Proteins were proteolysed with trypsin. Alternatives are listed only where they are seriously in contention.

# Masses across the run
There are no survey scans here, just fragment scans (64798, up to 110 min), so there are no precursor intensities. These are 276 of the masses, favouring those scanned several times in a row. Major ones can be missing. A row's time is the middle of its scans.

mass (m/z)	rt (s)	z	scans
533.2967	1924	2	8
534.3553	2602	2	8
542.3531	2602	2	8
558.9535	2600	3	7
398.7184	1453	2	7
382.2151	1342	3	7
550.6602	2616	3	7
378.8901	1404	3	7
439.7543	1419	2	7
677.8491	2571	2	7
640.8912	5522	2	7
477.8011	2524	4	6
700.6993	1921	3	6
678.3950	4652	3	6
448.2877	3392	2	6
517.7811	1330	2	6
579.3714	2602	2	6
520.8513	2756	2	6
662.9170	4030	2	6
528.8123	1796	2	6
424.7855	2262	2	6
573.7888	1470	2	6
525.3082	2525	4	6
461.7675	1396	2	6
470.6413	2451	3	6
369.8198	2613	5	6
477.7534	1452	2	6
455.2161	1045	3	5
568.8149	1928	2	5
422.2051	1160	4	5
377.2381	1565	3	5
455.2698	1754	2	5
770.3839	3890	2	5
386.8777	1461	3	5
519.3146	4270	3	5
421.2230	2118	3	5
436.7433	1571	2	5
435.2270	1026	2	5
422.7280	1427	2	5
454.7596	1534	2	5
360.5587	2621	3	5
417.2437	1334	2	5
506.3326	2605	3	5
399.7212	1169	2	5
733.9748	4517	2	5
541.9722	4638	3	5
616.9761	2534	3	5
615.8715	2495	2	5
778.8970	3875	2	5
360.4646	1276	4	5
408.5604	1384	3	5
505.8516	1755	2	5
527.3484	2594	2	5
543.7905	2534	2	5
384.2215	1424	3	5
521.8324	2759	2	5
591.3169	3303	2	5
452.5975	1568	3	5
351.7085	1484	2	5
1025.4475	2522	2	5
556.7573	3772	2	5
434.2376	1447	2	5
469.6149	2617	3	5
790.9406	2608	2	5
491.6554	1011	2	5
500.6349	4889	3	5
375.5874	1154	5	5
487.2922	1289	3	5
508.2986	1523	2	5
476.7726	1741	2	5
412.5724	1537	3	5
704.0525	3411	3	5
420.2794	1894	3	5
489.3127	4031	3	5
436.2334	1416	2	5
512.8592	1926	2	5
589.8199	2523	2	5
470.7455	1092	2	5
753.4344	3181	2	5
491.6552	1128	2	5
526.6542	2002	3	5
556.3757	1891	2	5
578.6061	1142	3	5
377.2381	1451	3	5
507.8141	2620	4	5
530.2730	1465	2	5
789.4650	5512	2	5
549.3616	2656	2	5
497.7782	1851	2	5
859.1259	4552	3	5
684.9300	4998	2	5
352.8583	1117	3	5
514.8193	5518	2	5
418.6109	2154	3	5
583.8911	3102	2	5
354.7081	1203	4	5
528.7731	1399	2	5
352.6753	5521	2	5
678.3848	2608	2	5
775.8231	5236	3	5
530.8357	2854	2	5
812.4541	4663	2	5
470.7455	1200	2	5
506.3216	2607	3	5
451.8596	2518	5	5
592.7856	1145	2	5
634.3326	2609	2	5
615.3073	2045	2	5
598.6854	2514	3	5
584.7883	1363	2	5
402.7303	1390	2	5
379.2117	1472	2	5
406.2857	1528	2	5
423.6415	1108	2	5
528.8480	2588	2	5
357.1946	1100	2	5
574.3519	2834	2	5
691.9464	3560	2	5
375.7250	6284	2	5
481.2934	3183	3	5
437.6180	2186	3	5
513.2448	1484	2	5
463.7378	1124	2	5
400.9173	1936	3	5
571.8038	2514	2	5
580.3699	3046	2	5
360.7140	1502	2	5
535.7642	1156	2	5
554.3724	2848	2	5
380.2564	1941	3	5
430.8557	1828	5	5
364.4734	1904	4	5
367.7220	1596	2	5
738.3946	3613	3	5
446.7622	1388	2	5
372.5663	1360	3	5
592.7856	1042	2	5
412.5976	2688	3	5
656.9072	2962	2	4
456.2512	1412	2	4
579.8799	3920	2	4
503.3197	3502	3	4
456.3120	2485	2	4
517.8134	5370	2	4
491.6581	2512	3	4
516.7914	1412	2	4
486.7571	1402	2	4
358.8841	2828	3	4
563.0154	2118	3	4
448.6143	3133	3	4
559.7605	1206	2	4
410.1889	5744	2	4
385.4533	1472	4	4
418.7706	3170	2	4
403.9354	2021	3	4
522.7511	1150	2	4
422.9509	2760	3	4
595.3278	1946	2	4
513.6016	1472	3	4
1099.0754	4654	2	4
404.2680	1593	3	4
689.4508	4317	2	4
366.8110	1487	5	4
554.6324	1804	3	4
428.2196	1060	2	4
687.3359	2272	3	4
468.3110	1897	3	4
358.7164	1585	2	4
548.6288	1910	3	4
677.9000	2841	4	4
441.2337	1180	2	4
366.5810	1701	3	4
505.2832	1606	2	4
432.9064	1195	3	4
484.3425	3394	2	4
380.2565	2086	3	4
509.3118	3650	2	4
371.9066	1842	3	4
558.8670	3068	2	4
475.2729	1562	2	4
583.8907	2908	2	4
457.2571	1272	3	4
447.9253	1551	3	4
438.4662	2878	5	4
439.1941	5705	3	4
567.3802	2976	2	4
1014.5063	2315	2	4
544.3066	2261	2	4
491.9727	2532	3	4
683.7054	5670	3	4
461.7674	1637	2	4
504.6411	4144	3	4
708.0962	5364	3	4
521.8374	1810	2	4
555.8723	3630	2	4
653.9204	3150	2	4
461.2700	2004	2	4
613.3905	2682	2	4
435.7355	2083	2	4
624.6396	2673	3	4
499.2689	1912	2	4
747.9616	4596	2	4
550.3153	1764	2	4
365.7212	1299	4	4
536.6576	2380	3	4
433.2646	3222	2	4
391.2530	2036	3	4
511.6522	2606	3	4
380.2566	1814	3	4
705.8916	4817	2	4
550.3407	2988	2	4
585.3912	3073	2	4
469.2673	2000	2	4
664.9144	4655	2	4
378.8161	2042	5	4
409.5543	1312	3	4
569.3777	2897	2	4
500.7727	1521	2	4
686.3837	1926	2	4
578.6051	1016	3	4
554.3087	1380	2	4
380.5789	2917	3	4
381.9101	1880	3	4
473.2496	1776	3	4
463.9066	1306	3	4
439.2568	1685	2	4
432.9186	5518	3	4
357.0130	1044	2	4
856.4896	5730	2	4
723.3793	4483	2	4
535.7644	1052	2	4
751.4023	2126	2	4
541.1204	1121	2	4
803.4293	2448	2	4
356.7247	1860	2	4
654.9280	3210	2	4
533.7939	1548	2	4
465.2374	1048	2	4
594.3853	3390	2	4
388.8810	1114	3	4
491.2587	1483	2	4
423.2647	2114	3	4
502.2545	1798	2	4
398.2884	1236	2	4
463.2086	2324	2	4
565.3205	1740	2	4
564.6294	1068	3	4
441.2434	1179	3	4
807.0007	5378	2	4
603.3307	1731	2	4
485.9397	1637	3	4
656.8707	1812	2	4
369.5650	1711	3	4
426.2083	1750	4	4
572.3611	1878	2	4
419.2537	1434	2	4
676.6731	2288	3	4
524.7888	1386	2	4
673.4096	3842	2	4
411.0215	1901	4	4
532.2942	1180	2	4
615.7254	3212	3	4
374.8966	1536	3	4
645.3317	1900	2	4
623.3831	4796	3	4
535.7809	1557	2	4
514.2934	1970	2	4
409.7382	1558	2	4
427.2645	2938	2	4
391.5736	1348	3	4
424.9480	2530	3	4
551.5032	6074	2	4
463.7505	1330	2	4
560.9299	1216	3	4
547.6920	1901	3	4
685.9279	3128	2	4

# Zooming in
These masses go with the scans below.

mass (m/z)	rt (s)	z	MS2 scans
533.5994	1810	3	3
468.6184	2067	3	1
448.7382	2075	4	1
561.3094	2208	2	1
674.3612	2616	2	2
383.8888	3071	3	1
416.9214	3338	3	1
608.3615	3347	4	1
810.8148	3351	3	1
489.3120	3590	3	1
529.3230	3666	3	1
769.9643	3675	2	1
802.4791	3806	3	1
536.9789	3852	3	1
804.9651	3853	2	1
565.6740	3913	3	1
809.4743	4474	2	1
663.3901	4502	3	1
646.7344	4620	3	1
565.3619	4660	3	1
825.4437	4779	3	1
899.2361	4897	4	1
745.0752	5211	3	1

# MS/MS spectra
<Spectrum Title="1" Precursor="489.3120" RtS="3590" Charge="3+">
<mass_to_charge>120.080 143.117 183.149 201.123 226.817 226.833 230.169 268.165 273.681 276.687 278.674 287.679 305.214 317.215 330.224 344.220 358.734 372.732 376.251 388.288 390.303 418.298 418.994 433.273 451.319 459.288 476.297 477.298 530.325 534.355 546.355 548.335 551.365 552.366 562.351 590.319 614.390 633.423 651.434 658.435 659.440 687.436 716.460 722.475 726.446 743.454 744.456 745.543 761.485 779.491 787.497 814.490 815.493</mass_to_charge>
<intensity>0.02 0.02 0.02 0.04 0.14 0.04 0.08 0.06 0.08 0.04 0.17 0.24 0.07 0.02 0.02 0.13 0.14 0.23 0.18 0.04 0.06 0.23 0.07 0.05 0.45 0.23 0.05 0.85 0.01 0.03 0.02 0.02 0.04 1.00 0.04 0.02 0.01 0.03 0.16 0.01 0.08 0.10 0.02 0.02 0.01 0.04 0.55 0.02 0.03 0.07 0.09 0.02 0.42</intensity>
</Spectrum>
Explained peaks: 451.32 = y1 +K[TMTpro]; 552.37 = y2 +T; 276.69 = y2 2+; 651.43 = y3 +V; 722.48 = y4 +A; 779.49 = y5 +G; 376.25 = b1 +[TMTpro]-A; 477.30 = b2 +T; 687.44 = b4 +PL; 744.46 = b5 +G; 815.49 = b6 +A; 534.36 = y2-H2O; 633.42 = y3-H2O; 317.22 = y3-H2O 2+; 761.49 = y5-H2O; 459.29 = b2-H2O; 726.45 = b5-H2O; 546.36 = a3; 659.44 = a4; 716.46 = a5; 787.50 = a6; 201.12 = int. VT; 268.17 = int. PLG; 305.21 = whole tag
What it could be:
* [TMTpro]-ATPLGAVTK[TMTpro], very high

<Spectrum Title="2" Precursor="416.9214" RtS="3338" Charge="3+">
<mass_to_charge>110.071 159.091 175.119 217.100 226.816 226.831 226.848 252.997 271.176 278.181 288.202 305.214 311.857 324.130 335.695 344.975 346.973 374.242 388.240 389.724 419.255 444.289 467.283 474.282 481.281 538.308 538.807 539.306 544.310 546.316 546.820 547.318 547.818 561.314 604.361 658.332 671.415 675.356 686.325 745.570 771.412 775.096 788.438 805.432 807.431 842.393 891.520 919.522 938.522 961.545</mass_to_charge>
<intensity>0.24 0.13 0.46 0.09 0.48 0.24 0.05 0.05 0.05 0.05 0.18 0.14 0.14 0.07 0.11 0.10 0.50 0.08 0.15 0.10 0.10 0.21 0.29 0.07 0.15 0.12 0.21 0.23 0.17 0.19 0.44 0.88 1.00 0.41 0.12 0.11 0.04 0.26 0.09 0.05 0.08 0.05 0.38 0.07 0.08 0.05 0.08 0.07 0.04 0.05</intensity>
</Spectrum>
Explained peaks: 175.12 = y1 +R; 288.20 = y2 +L; 474.28 = y3 +W; 561.31 = y4 +S; 675.36 = y5 +N; 788.44 = y6 +L; 388.24 = b4 2+; 961.55 = b5 +W; 481.28 = b5 2+; 271.18 = y2-NH3; 658.33 = y5-NH3; 771.41 = y6-NH3; 671.42 = b3-NH3; 159.09 = imm(W); 305.21 = whole tag
What it could be:
* [TMTpro]-RLNSWLR, very high

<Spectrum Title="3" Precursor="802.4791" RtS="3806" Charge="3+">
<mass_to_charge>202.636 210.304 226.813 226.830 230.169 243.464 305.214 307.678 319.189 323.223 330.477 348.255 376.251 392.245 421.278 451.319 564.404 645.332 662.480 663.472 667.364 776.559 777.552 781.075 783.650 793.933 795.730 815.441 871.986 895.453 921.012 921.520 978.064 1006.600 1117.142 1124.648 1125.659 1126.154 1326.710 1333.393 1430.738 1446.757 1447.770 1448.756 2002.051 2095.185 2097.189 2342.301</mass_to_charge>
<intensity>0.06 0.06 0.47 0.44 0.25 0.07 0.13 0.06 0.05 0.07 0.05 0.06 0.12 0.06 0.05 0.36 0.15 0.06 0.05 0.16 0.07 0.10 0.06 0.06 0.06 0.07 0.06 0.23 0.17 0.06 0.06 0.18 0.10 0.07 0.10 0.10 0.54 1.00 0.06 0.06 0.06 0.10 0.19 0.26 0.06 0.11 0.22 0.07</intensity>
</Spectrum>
Explained peaks: 451.32 = y1 +K[TMTpro]; 564.40 = y2 +L; 663.47 = y3 +V; 776.56 = y4 +I; 376.25 = b1 +[TMTpro]-A; 895.45 = b6; 815.44 = b10 2+; 871.99 = b11 2+ +I; 921.52 = b12 2+ +V; 978.06 = b13 2+ +L; 1006.60 = y13-H2O 2+; 348.26 = a1; 305.21 = whole tag
What it could be:
* [TMTpro]-ASTAMEK[TMTpro]SNTIVLK[TMTpro], high

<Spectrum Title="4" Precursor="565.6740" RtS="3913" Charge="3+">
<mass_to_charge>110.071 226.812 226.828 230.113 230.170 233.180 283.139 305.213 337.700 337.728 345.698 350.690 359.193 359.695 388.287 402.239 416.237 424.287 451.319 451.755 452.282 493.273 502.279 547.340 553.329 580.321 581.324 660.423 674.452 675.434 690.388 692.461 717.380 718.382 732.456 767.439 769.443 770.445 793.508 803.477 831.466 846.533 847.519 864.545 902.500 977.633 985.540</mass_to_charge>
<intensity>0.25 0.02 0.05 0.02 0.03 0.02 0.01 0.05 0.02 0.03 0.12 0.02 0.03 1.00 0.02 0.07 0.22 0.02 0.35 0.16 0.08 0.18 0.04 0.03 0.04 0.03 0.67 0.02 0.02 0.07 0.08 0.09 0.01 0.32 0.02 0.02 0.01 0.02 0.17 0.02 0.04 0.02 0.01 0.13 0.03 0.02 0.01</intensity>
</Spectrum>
Explained peaks: 451.32 = y1 +K[TMTpro]; 692.46 = y3 +QL; 793.51 = y4 +T; 864.55 = y5 +A; 977.63 = y6 +L; 452.28 = b1 +[TMTpro]-F; 581.32 = b2 +E; 718.38 = b3 +H; 359.70 = b3 2+; 831.47 = b4 +L; 416.24 = b4 2+; 902.50 = b5 +A; 451.76 = b5 2+; 502.28 = b6 2+ +T; 674.45 = y3-H2O; 675.43 = y3-NH3; 846.53 = y5-H2O; 847.52 = y5-NH3; 350.69 = b3-H2O 2+; 985.54 = b6-H2O; 493.27 = b6-H2O 2+; 424.29 = a1; 553.33 = a2; 690.39 = a3; 803.48 = a4; 230.11 = int. TQ; 110.07 = imm(H); 305.21 = whole tag
What it could be:
* [TMTpro]-FEHLATQLK[TMTpro], very high

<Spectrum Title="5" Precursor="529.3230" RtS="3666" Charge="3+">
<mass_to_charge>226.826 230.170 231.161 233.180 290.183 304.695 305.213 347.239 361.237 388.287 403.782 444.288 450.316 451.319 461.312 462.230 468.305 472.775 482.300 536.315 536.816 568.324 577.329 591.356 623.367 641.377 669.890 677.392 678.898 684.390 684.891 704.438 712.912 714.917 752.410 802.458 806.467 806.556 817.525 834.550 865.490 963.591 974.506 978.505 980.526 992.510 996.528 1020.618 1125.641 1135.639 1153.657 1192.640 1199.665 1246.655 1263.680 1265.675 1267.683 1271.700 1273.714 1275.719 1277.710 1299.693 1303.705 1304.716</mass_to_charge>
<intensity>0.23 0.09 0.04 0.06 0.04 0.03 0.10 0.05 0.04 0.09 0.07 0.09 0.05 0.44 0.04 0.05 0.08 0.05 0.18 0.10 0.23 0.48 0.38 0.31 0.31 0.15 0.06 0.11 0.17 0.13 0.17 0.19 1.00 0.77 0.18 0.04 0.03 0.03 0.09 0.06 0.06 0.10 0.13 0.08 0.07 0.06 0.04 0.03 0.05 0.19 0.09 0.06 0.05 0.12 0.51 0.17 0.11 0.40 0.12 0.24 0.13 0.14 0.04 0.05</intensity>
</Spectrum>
Explained peaks: 451.32 = y1 +K[TMTpro]; 623.37 = y3 +GD; 752.41 = y4 +E; 865.49 = y5 +L; 1125.64 = y7 +FL; 461.31 = b1 +[TMTpro]-R; 231.16 = b1 2+; 304.70 = b2 2+ +F; 361.24 = b3 2+ +L; 834.55 = b4 +L; 963.59 = b5 +E; 482.30 = b5 2+; 1020.62 = b6 +G; 1135.64 = b7 +D; 568.32 = b7 2+; 591.36 = b2-NH3; 704.44 = b3-NH3; 817.53 = b4-NH3; 806.56 = a4; 305.21 = whole tag
What it could be:
* [TMTpro]-RFLLEGDK[TMTpro], very high

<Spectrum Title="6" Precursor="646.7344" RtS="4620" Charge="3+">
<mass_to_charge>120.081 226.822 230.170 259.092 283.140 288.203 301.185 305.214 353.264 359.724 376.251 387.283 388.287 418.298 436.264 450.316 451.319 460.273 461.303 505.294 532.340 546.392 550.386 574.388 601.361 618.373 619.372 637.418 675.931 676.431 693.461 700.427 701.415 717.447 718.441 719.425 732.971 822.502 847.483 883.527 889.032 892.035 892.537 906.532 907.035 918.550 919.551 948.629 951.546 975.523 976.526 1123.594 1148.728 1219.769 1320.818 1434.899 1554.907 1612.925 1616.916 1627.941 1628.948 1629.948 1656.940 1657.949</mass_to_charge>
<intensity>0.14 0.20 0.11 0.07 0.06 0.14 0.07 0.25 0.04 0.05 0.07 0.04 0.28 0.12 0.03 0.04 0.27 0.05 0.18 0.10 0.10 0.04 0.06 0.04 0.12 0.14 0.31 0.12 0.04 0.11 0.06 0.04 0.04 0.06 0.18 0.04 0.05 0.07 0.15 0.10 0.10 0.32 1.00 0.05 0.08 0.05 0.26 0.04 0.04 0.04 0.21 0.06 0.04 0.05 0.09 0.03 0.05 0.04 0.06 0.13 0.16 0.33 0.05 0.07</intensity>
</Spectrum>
Explained peaks: 288.20 = y2 +LR; 1148.73 = y7; 1219.77 = y8 +A; 1320.82 = y9 +T; 717.45 = y10 2+ +I; 376.25 = b1 +[TMTpro]-A; 505.29 = b2 +E; 618.37 = b3 +I; 719.43 = b4 +T; 701.42 = b4-H2O; 305.21 = whole tag
What it could be:
* [TMTpro]-AEITASLVK[TMTpro]ELR, high
Likely interfering peptide: [TMTpro]-INSVEEFIK[TMTpro]PGQSVK[TMTpro] (4+), giving 451.32 = y1; 532.34 = b2; 550.39 = y2; 619.37 = b3; 637.42 = y3; 718.44 = b4; 822.50 = y5; 847.48 = b5; 919.55 = y6; 976.53 = b6; 1123.59 = b7

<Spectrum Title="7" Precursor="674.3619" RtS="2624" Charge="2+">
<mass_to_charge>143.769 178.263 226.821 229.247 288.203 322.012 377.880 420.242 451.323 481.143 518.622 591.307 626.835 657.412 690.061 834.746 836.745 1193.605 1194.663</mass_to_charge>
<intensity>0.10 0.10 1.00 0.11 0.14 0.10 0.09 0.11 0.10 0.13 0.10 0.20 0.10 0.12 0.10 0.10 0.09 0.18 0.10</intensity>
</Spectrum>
Explained peaks: no ion series assigned
What it could be: none found

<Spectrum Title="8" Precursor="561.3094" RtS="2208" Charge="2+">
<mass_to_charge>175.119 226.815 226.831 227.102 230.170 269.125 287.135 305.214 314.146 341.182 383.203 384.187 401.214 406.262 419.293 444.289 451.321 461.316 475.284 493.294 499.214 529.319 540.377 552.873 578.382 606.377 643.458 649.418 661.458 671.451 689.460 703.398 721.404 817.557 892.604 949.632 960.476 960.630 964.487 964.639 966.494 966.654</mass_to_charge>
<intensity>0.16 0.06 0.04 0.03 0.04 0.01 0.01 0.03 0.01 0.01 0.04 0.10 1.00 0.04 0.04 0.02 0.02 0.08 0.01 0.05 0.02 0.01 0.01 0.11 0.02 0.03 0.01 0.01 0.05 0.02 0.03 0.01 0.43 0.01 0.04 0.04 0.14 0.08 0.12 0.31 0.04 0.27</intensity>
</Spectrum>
Explained peaks: 175.12 = y1 +R; 401.21 = y3 +PE; 406.26 = b1 +[TMTpro]-T; 493.29 = b2 +S; 606.38 = b3 +I; 721.40 = b4 +D; 287.14 = y2-NH3; 383.20 = y3-H2O; 384.19 = y3-NH3; 499.21 = y4-NH3; 475.28 = b2-H2O; 703.40 = b4-H2O; 578.38 = a3; 227.10 = int. PE; 305.21 = whole tag
What it could be:
* [TMTpro]-TSIDPER, very high

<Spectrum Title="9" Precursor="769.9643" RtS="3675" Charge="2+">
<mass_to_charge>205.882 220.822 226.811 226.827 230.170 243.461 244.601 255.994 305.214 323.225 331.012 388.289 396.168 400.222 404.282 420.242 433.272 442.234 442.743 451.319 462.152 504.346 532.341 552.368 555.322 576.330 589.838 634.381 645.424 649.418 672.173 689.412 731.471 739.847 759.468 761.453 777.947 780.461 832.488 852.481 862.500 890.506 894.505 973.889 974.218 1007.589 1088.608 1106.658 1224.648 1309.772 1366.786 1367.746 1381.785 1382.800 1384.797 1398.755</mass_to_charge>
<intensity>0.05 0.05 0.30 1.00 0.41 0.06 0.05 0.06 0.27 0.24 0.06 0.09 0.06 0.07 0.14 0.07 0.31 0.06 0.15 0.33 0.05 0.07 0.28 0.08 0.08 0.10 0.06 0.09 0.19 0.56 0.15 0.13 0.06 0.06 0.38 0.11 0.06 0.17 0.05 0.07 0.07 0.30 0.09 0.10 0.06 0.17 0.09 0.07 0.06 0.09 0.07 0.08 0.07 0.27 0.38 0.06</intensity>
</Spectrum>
Explained peaks: 451.32 = y1 +K[TMTpro]; 552.37 = y2 +T; 649.42 = y3 +P; 780.46 = y4 +M; 894.51 = y5 +N; 1007.59 = y6 +L; 1106.66 = y7 +V; 433.27 = b1 +[TMTpro]-Q; 532.34 = b2 +V; 645.42 = b3 +L; 759.47 = b4 +N; 890.51 = b5 +M; 1088.61 = b7 +PT; 504.35 = a2; 731.47 = a4; 761.45 = precursor-NH3 2+; 305.21 = whole tag
What it could be:
* [TMTpro]-QVLNMPTK[TMTpro], very high

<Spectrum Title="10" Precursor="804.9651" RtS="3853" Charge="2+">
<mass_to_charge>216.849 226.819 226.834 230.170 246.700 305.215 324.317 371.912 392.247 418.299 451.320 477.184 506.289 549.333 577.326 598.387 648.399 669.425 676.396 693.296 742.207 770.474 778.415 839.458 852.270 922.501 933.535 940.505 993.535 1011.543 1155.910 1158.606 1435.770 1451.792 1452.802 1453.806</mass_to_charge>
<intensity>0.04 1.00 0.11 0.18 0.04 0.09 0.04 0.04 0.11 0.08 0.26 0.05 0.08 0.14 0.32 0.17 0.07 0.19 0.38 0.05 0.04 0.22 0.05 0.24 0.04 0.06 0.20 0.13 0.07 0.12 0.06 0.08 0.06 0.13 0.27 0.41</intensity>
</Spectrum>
Explained peaks: 451.32 = y1 +K[TMTpro]; 598.39 = y2 +F; 669.43 = y3 +A; 770.47 = y4 +T; 933.54 = y5 +Y; 392.25 = b1 +[TMTpro]-S; 506.29 = b2 +N; 577.33 = b3 +A; 676.40 = b4 +V; 839.46 = b5 +Y; 940.51 = b6 +T; 1011.54 = b7 +A; 1158.61 = b8 +F; 922.50 = b6-H2O; 993.54 = b7-H2O; 549.33 = a3; 648.40 = a4; 305.22 = whole tag
What it could be:
* [TMTpro]-SNAVYTAFK[TMTpro], very high

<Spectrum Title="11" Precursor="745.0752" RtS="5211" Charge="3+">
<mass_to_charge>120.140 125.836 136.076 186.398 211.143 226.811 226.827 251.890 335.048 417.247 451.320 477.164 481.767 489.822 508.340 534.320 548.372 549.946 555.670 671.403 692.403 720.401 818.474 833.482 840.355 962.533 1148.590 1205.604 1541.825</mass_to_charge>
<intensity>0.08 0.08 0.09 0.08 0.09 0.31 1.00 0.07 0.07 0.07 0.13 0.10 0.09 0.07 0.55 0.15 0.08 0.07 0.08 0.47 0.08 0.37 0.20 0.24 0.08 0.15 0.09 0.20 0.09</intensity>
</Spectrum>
Explained peaks: 451.32 = y1 +K[TMTpro]; 508.34 = y2 +G; 671.40 = y3 +Y; 818.47 = y4 +F; 534.32 = b3 +[TMTpro]-ATG; 720.40 = b4 +W; 833.48 = b5 +L; 962.53 = b6 +E; 1148.59 = b8 +AD; 1205.60 = b9 +G; 692.40 = a4; 211.14 = int. PL; 136.08 = imm(Y)
What it could be:
* [TMTpro]-ATGWLEADGPLFYGK[TMTpro], very high

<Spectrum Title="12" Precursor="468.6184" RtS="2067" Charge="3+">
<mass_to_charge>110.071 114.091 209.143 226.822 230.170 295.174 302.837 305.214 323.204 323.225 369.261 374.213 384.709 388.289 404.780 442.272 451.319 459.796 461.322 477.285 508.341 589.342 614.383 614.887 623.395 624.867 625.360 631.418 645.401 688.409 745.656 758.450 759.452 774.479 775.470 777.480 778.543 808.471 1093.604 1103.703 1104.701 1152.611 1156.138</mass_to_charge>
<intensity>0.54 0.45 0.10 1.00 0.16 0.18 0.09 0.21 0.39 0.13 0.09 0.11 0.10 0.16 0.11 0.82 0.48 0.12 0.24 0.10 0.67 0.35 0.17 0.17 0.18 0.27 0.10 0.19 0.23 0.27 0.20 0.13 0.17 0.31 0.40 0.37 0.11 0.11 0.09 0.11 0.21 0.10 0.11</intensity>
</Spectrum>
Explained peaks: 451.32 = y1 +K[TMTpro]; 508.34 = y2 +G; 645.40 = y3 +H; 323.20 = y3 2+; 442.27 = b1 +[TMTpro]-H; 589.34 = b2 +F; 295.17 = b2 2+; 688.41 = b3 +V; 759.45 = b4 +A; 110.07 = imm(H); 305.21 = whole tag
What it could be:
* [TMTpro]-HFVAHGK[TMTpro], very high

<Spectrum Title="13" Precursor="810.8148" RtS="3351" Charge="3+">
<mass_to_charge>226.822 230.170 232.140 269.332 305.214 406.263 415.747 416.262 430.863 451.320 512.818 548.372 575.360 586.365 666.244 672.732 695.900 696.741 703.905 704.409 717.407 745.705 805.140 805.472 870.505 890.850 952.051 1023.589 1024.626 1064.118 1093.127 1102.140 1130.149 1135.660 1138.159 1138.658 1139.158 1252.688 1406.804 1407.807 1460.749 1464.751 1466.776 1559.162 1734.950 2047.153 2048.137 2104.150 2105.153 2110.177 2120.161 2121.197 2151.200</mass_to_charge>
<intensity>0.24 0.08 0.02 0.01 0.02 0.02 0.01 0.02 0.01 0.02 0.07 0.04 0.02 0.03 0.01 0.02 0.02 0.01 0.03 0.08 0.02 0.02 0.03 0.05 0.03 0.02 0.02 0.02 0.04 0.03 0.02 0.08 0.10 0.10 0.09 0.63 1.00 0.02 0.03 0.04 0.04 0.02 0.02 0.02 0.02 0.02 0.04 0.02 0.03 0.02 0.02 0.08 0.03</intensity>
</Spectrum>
Explained peaks: 232.14 = y2 +GR; 416.26 = y4 +AL; 586.37 = y6 +GL; 717.41 = y7 +M; 575.36 = y8 2+ +K[TMTpro]; 1406.80 = y10 +QE; 703.91 = y10 2+; 406.26 = b1 +[TMTpro]-T; 1024.63 = b4 +K[TMTpro]AD; 512.82 = b4 2+; 1135.66 = b5-NH3; 805.14 = precursor-NH3 3+; 305.21 = whole tag; 805.47 = precursor-NH3 3+ isotope; 1407.81 = y10 isotope
What it could be:
* [TMTpro]-TK[TMTpro]ADQEK[TMTpro]MGLALGR, high

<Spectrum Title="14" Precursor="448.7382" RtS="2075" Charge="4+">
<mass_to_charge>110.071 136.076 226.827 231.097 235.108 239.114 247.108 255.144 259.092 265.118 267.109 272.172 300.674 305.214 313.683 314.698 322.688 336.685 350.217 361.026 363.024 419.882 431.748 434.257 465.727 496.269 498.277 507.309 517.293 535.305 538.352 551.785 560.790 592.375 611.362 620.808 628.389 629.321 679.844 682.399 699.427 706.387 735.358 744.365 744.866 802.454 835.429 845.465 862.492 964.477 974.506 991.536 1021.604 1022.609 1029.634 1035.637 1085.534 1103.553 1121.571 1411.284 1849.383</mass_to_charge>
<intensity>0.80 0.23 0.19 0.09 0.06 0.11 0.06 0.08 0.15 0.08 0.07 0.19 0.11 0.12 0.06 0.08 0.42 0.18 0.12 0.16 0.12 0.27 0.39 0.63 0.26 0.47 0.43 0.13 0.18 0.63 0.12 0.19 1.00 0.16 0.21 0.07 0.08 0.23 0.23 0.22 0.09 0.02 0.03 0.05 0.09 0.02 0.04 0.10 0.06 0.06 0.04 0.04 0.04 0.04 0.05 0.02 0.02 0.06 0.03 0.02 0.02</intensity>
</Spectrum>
Explained peaks: 272.17 = y2 +PR; 628.39 = y5 +LSR; 314.70 = y5 2+; 699.43 = y6 +A; 350.22 = y6 2+; 862.49 = y7 +Y; 431.75 = y7 2+; 991.54 = y8 +E; 496.27 = y8 2+; 560.79 = y9 2+ +E; 629.32 = y10 2+ +H; 419.88 = y10 3+; 679.84 = y11 2+ +T; 434.26 = b1 +[TMTpro]-E; 535.31 = b2 +T; 336.69 = b3 2+ +H; 465.73 = b5 2+ +EE; 255.14 = y2-NH3; 498.28 = y4-NH3; 611.36 = y5-NH3; 682.40 = y6-NH3; 845.47 = y7-NH3; 974.51 = y8-NH3; 1103.55 = y9-NH3; 551.79 = y9-H2O 2+; 620.81 = y10-NH3 2+; 517.29 = b2-H2O; 507.31 = a2; 231.10 = int. EE-CO; 235.11 = int. YA; 239.11 = int. TH; 259.09 = int. EE; 267.11 = int. HE; 110.07 = imm(H); 136.08 = imm(Y); 305.21 = whole tag
What it could be:
* [TMTpro]-ETHEEYALSRPR, very high

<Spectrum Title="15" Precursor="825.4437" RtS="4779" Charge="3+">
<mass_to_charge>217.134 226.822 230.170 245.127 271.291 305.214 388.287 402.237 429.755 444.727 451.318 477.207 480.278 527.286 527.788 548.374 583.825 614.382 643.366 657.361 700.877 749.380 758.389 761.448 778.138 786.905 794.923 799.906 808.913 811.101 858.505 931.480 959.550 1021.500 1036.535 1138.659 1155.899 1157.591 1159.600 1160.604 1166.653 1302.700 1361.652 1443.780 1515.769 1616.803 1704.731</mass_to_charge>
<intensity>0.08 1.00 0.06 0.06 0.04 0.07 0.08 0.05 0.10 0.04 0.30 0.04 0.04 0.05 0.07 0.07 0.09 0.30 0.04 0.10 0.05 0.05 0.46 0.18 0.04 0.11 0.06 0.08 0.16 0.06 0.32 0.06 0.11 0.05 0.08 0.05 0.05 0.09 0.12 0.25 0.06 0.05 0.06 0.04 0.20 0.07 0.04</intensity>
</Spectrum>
Explained peaks: 451.32 = y1 +K[TMTpro]; 614.38 = y2 +Y; 761.45 = y3 +F; 858.51 = y4 +P; 429.76 = y4 2+; 959.55 = y5 +T; 480.28 = y5 2+; 402.24 = b4 2+; 527.29 = b6 2+ +SY; 1166.65 = b7 +I; 583.83 = b7 2+; 657.36 = b8 2+ +F; 700.88 = b9 2+ +S; 1515.77 = b10 +D; 758.39 = b10 2+; 808.91 = b11 2+ +T; 1036.54 = b6-NH3; 749.38 = b10-H2O 2+; 799.91 = b11-H2O 2+; 217.13 = int. PF-CO; 245.13 = int. PF; 305.21 = whole tag
What it could be:
* [TMTpro]-NIRDSYIFSDTPFYK[TMTpro], very high

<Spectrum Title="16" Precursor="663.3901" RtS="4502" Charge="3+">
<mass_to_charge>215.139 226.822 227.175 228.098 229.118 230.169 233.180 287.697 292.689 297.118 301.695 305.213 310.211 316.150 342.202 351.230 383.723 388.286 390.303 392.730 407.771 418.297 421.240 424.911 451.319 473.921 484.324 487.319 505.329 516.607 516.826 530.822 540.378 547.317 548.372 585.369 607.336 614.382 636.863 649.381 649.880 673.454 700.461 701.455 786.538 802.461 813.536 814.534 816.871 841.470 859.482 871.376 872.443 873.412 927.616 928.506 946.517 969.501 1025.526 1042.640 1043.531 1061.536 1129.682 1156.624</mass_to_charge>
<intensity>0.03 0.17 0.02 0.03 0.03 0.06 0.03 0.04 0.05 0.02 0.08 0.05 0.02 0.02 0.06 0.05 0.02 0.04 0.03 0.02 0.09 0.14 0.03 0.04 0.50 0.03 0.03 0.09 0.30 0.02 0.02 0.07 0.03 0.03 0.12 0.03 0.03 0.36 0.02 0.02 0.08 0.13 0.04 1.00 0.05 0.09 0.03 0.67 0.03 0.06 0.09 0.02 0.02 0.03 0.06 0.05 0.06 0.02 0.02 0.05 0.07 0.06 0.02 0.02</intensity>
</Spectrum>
Explained peaks: 451.32 = y1 +K[TMTpro]; 614.38 = y2 +Y; 802.46 = y4 +TS; 859.48 = y5 +G; 946.52 = y6 +S; 1061.54 = y7 +D; 418.30 = b1 +[TMTpro]-L; 505.33 = b2 +S; 701.46 = b4 +PV; 814.53 = b5 +I; 927.62 = b6 +I; 1042.64 = b7 +D; 1129.68 = b8 +S; 342.20 = y3-H2O 2+; 392.73 = y4-H2O 2+; 841.47 = y5-H2O; 421.24 = y5-H2O 2+; 928.51 = y6-H2O; 1043.53 = y7-H2O; 1156.62 = y8-H2O; 487.32 = b2-H2O; 390.30 = a1; 673.45 = a4; 786.54 = a5; 227.18 = int. II; 229.12 = int. ID; 310.21 = int. PVI; 316.15 = int. IDS; 305.21 = whole tag
What it could be:
* [TMTpro]-LSPVIIDSGTSYK[TMTpro], very high

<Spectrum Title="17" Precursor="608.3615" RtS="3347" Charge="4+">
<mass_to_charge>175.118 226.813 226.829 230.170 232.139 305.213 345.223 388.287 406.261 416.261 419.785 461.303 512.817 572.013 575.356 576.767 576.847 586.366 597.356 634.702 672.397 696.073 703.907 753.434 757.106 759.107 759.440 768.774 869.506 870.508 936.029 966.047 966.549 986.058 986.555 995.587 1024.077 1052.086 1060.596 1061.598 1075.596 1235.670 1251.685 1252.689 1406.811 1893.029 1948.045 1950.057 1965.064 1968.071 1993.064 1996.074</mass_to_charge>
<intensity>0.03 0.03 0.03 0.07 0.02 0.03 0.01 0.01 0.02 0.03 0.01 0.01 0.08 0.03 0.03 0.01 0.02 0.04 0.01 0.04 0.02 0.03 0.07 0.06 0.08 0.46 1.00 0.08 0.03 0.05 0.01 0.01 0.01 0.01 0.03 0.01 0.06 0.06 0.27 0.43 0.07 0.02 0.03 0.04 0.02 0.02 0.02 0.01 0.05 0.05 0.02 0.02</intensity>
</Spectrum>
The same neutral mass as scan 13, at another charge and at about the same time. The peaks in common include that scan's b1, b4 2+, y2, y4, y6, y8 2+, y10 and y10 2+.
Explained peaks: 175.12 = y1 +R; 232.14 = y2 +G; 345.22 = y3 +L; 416.26 = y4 +A; 586.37 = y6 +GL; 575.36 = y8 2+ +K[TMTpro]M; 1406.81 = y10 +QE; 703.91 = y10 2+; 406.26 = b1 +[TMTpro]-T; 419.79 = b2 2+ +K[TMTpro]; 512.82 = b4 2+ +AD; 576.85 = b5 2+ +Q; 572.01 = b7 3+ +EK[TMTpro]; 634.70 = b9 3+ +MG; 672.40 = b10 3+ +L; 696.07 = b11 3+ +A; 305.21 = whole tag
What it could be:
* [TMTpro]-TK[TMTpro]ADQEK[TMTpro]MGLALGR, high

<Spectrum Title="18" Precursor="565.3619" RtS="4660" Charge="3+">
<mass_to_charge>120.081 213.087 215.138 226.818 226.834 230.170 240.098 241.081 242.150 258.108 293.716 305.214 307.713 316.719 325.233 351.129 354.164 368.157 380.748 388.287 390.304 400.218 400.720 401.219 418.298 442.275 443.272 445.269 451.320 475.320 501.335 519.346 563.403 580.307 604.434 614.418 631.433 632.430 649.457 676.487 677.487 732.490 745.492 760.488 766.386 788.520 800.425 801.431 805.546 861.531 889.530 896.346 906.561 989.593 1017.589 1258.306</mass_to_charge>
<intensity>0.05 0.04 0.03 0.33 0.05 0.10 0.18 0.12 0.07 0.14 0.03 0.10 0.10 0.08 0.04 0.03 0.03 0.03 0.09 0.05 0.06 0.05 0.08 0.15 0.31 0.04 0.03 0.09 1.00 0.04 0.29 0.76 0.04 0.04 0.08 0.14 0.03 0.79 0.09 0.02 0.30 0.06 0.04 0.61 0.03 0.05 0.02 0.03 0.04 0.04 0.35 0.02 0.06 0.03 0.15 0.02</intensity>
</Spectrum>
Explained peaks: 451.32 = y1 +K[TMTpro]; 677.49 = y3 +LL; 805.55 = y4 +Q; 418.30 = b1 +[TMTpro]-L; 519.35 = b2 +T; 632.43 = b3 +L; 760.49 = b4 +Q; 889.53 = b5 +E; 1017.59 = b6 +Q; 788.52 = y4-NH3; 501.34 = b2-H2O; 614.42 = b3-H2O; 390.30 = a1; 604.43 = a3; 732.49 = a4; 861.53 = a5; 989.59 = a6; 215.14 = int. TL; 240.10 = int. QE-H2O; 242.15 = int. LQ; 258.11 = int. QE; 305.21 = whole tag
What it could be:
* [TMTpro]-LTLQEQLLK[TMTpro], very high

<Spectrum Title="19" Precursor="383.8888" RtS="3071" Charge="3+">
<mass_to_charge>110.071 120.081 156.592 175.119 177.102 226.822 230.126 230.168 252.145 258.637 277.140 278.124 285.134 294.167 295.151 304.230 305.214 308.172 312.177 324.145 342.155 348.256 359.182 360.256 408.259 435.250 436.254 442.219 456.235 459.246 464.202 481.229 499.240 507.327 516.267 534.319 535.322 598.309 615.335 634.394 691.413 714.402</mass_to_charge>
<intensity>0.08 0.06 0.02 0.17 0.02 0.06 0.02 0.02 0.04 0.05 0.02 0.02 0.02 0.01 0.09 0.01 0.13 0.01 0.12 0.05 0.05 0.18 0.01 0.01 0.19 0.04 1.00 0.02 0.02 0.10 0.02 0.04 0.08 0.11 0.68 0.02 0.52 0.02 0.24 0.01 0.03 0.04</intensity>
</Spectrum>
Explained peaks: 175.12 = y1 +R; 312.18 = y2 +H; 156.59 = y2 2+; 459.25 = y3 +F; 230.13 = y3 2+; 516.27 = y4 +G; 258.64 = y4 2+; 615.34 = y5 +V; 308.17 = y5 2+; 714.40 = y6 +V; 436.25 = b1 +[TMTpro]-M; 535.32 = b2 +V; 634.39 = b3 +V; 691.41 = b4 +G; 294.17 = y2-H2O; 295.15 = y2-NH3; 442.22 = y3-NH3; 499.24 = y4-NH3; 598.31 = y5-NH3; 408.26 = a1; 507.33 = a2; 285.13 = int. FH; 342.16 = int. GFH; 110.07 = imm(H); 120.08 = imm(F); 305.21 = whole tag
What it could be:
* [TMTpro]-MVVGFHR, very high

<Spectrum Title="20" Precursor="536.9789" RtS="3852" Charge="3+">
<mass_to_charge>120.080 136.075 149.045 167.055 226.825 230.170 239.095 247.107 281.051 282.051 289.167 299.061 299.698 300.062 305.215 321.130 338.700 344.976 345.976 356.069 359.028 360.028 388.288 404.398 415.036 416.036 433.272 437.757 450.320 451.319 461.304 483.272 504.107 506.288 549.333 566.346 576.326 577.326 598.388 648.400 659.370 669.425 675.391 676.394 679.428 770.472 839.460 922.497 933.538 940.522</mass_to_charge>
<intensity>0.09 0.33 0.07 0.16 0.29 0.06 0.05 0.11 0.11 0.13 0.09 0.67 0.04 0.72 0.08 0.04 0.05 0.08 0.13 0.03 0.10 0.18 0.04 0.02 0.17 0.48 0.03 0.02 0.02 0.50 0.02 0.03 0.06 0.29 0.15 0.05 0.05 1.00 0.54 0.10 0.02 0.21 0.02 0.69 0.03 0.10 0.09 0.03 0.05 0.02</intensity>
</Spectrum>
The same neutral mass as scan 10, in a different charge state and at about the same time. The peaks in common include that scan's b3, b4, b5, y1, y2, y3, y4 and y5.
Explained peaks: 451.32 = y1 +K[TMTpro]; 598.39 = y2 +F; 299.70 = y2 2+; 669.43 = y3 +A; 770.47 = y4 +T; 933.54 = y5 +Y; 506.29 = b2 +[TMTpro]-SN; 577.33 = b3 +A; 676.39 = b4 +V; 839.46 = b5 +Y; 659.37 = b4-NH3; 922.50 = b6-H2O; 549.33 = a3; 648.40 = a4; 120.08 = imm(F); 136.08 = imm(Y); 305.22 = whole tag
What it could be:
* [TMTpro]-SNAVYTAFK[TMTpro], very high

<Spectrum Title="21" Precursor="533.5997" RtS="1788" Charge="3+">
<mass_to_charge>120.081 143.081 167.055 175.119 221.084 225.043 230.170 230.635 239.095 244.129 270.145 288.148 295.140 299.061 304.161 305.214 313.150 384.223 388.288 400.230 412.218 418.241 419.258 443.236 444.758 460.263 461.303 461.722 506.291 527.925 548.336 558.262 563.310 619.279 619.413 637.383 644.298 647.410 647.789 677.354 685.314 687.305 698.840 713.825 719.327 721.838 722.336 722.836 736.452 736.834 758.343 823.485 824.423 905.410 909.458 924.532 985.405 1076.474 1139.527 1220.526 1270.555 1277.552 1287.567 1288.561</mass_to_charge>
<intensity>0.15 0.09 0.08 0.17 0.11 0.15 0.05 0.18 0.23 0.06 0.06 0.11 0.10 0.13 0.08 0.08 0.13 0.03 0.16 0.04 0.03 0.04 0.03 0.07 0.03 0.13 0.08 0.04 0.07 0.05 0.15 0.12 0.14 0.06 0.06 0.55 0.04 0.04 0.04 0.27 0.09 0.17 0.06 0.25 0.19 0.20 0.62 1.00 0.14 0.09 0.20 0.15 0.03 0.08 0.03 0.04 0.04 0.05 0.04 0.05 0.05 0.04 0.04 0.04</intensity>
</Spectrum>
Explained peaks: 175.12 = y1 +R; 304.16 = y2 +E; 460.26 = y3 +R; 230.64 = y3 2+; 288.15 = y4 2+ +D; 461.72 = y7 2+ +FAE; 619.28 = y11 2+; 419.26 = b2 +[TMTpro]-GG; 506.29 = b3 +S; 563.31 = b4 +G; 677.35 = b5 +N; 824.42 = b6 +F; 1139.53 = b9 +AED; 443.24 = y3-NH3; 558.26 = y4-NH3; 687.31 = y5-NH3; 758.34 = y6-NH3; 905.41 = y7-NH3; 1076.47 = y9-NH3; 1220.53 = y11-NH3; 527.93 = precursor-NH3 3+; 120.08 = imm(F); 305.21 = whole tag
What it could be:
* [TMTpro]-GGSGNFAEDRER, very high

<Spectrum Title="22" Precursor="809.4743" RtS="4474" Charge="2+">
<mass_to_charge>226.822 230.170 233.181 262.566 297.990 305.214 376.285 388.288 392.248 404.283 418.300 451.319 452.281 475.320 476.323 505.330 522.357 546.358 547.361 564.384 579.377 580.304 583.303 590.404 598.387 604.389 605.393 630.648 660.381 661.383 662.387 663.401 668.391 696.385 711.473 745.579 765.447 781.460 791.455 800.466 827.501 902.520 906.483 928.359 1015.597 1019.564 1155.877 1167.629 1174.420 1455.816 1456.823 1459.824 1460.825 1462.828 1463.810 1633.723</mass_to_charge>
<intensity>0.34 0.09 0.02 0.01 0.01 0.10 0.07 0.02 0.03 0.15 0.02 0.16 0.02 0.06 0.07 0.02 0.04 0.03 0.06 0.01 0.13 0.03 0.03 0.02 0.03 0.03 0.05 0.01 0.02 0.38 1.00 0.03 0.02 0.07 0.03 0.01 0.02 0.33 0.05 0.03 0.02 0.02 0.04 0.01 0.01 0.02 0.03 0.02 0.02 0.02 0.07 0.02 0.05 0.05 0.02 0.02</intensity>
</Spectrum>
Explained peaks: 451.32 = y1 +K[TMTpro]; 598.39 = y2 +F; 711.47 = y3 +L; 392.25 = b1 +[TMTpro]-S; 505.33 = b2 +L; 663.40 = b4 +SA; 791.46 = b5 +Q; 906.48 = b6 +D; 1019.56 = b7 +L; 800.47 = precursor-NH3 2+; 305.21 = whole tag
What it could be:
* [TMTpro]-SLSAQDLFK[TMTpro] at M+1, moderate
* [TMTpro]-VASTTFQGAK[TMTpro], very low
More than one peptide fits the precursor and some of the fragments.

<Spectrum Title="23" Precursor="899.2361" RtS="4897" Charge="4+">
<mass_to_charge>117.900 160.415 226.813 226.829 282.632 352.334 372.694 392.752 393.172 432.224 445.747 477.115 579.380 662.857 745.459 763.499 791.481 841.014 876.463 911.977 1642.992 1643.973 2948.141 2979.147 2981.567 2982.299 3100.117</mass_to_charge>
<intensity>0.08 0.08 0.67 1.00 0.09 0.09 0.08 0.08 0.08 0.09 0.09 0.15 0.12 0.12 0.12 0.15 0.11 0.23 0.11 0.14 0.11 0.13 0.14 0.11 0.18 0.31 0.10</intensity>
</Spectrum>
Explained peaks: no ion series assigned
What it could be: no peptide assigned

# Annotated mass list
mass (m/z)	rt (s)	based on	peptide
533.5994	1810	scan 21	[TMTpro]-GGSGNFAEDRER
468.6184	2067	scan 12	[TMTpro]-HFVAHGK[TMTpro]
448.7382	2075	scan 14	[TMTpro]-ETHEEYALSRPR
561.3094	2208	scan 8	[TMTpro]-TSIDPER
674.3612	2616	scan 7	no label
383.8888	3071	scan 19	[TMTpro]-MVVGFHR
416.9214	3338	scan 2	[TMTpro]-RLNSWLR
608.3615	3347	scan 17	[TMTpro]-TK[TMTpro]ADQEK[TMTpro]MGLALGR
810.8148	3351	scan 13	[TMTpro]-TK[TMTpro]ADQEK[TMTpro]MGLALGR
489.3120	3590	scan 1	[TMTpro]-ATPLGAVTK[TMTpro]
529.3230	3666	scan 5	[TMTpro]-RFLLEGDK[TMTpro]
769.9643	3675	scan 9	[TMTpro]-QVLNMPTK[TMTpro]
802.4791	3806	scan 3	[TMTpro]-ASTAMEK[TMTpro]SNTIVLK[TMTpro]
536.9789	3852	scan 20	[TMTpro]-SNAVYTAFK[TMTpro]
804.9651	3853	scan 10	[TMTpro]-SNAVYTAFK[TMTpro]
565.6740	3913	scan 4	[TMTpro]-FEHLATQLK[TMTpro]
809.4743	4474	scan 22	[TMTpro]-SLSAQDLFK[TMTpro] at M+1 (uncertain)
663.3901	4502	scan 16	[TMTpro]-LSPVIIDSGTSYK[TMTpro]
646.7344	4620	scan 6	[TMTpro]-AEITASLVK[TMTpro]ELR
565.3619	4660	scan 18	[TMTpro]-LTLQEQLLK[TMTpro]
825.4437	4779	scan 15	[TMTpro]-NIRDSYIFSDTPFYK[TMTpro]
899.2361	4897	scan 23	no label
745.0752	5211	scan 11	[TMTpro]-ATGWLEADGPLFYGK[TMTpro]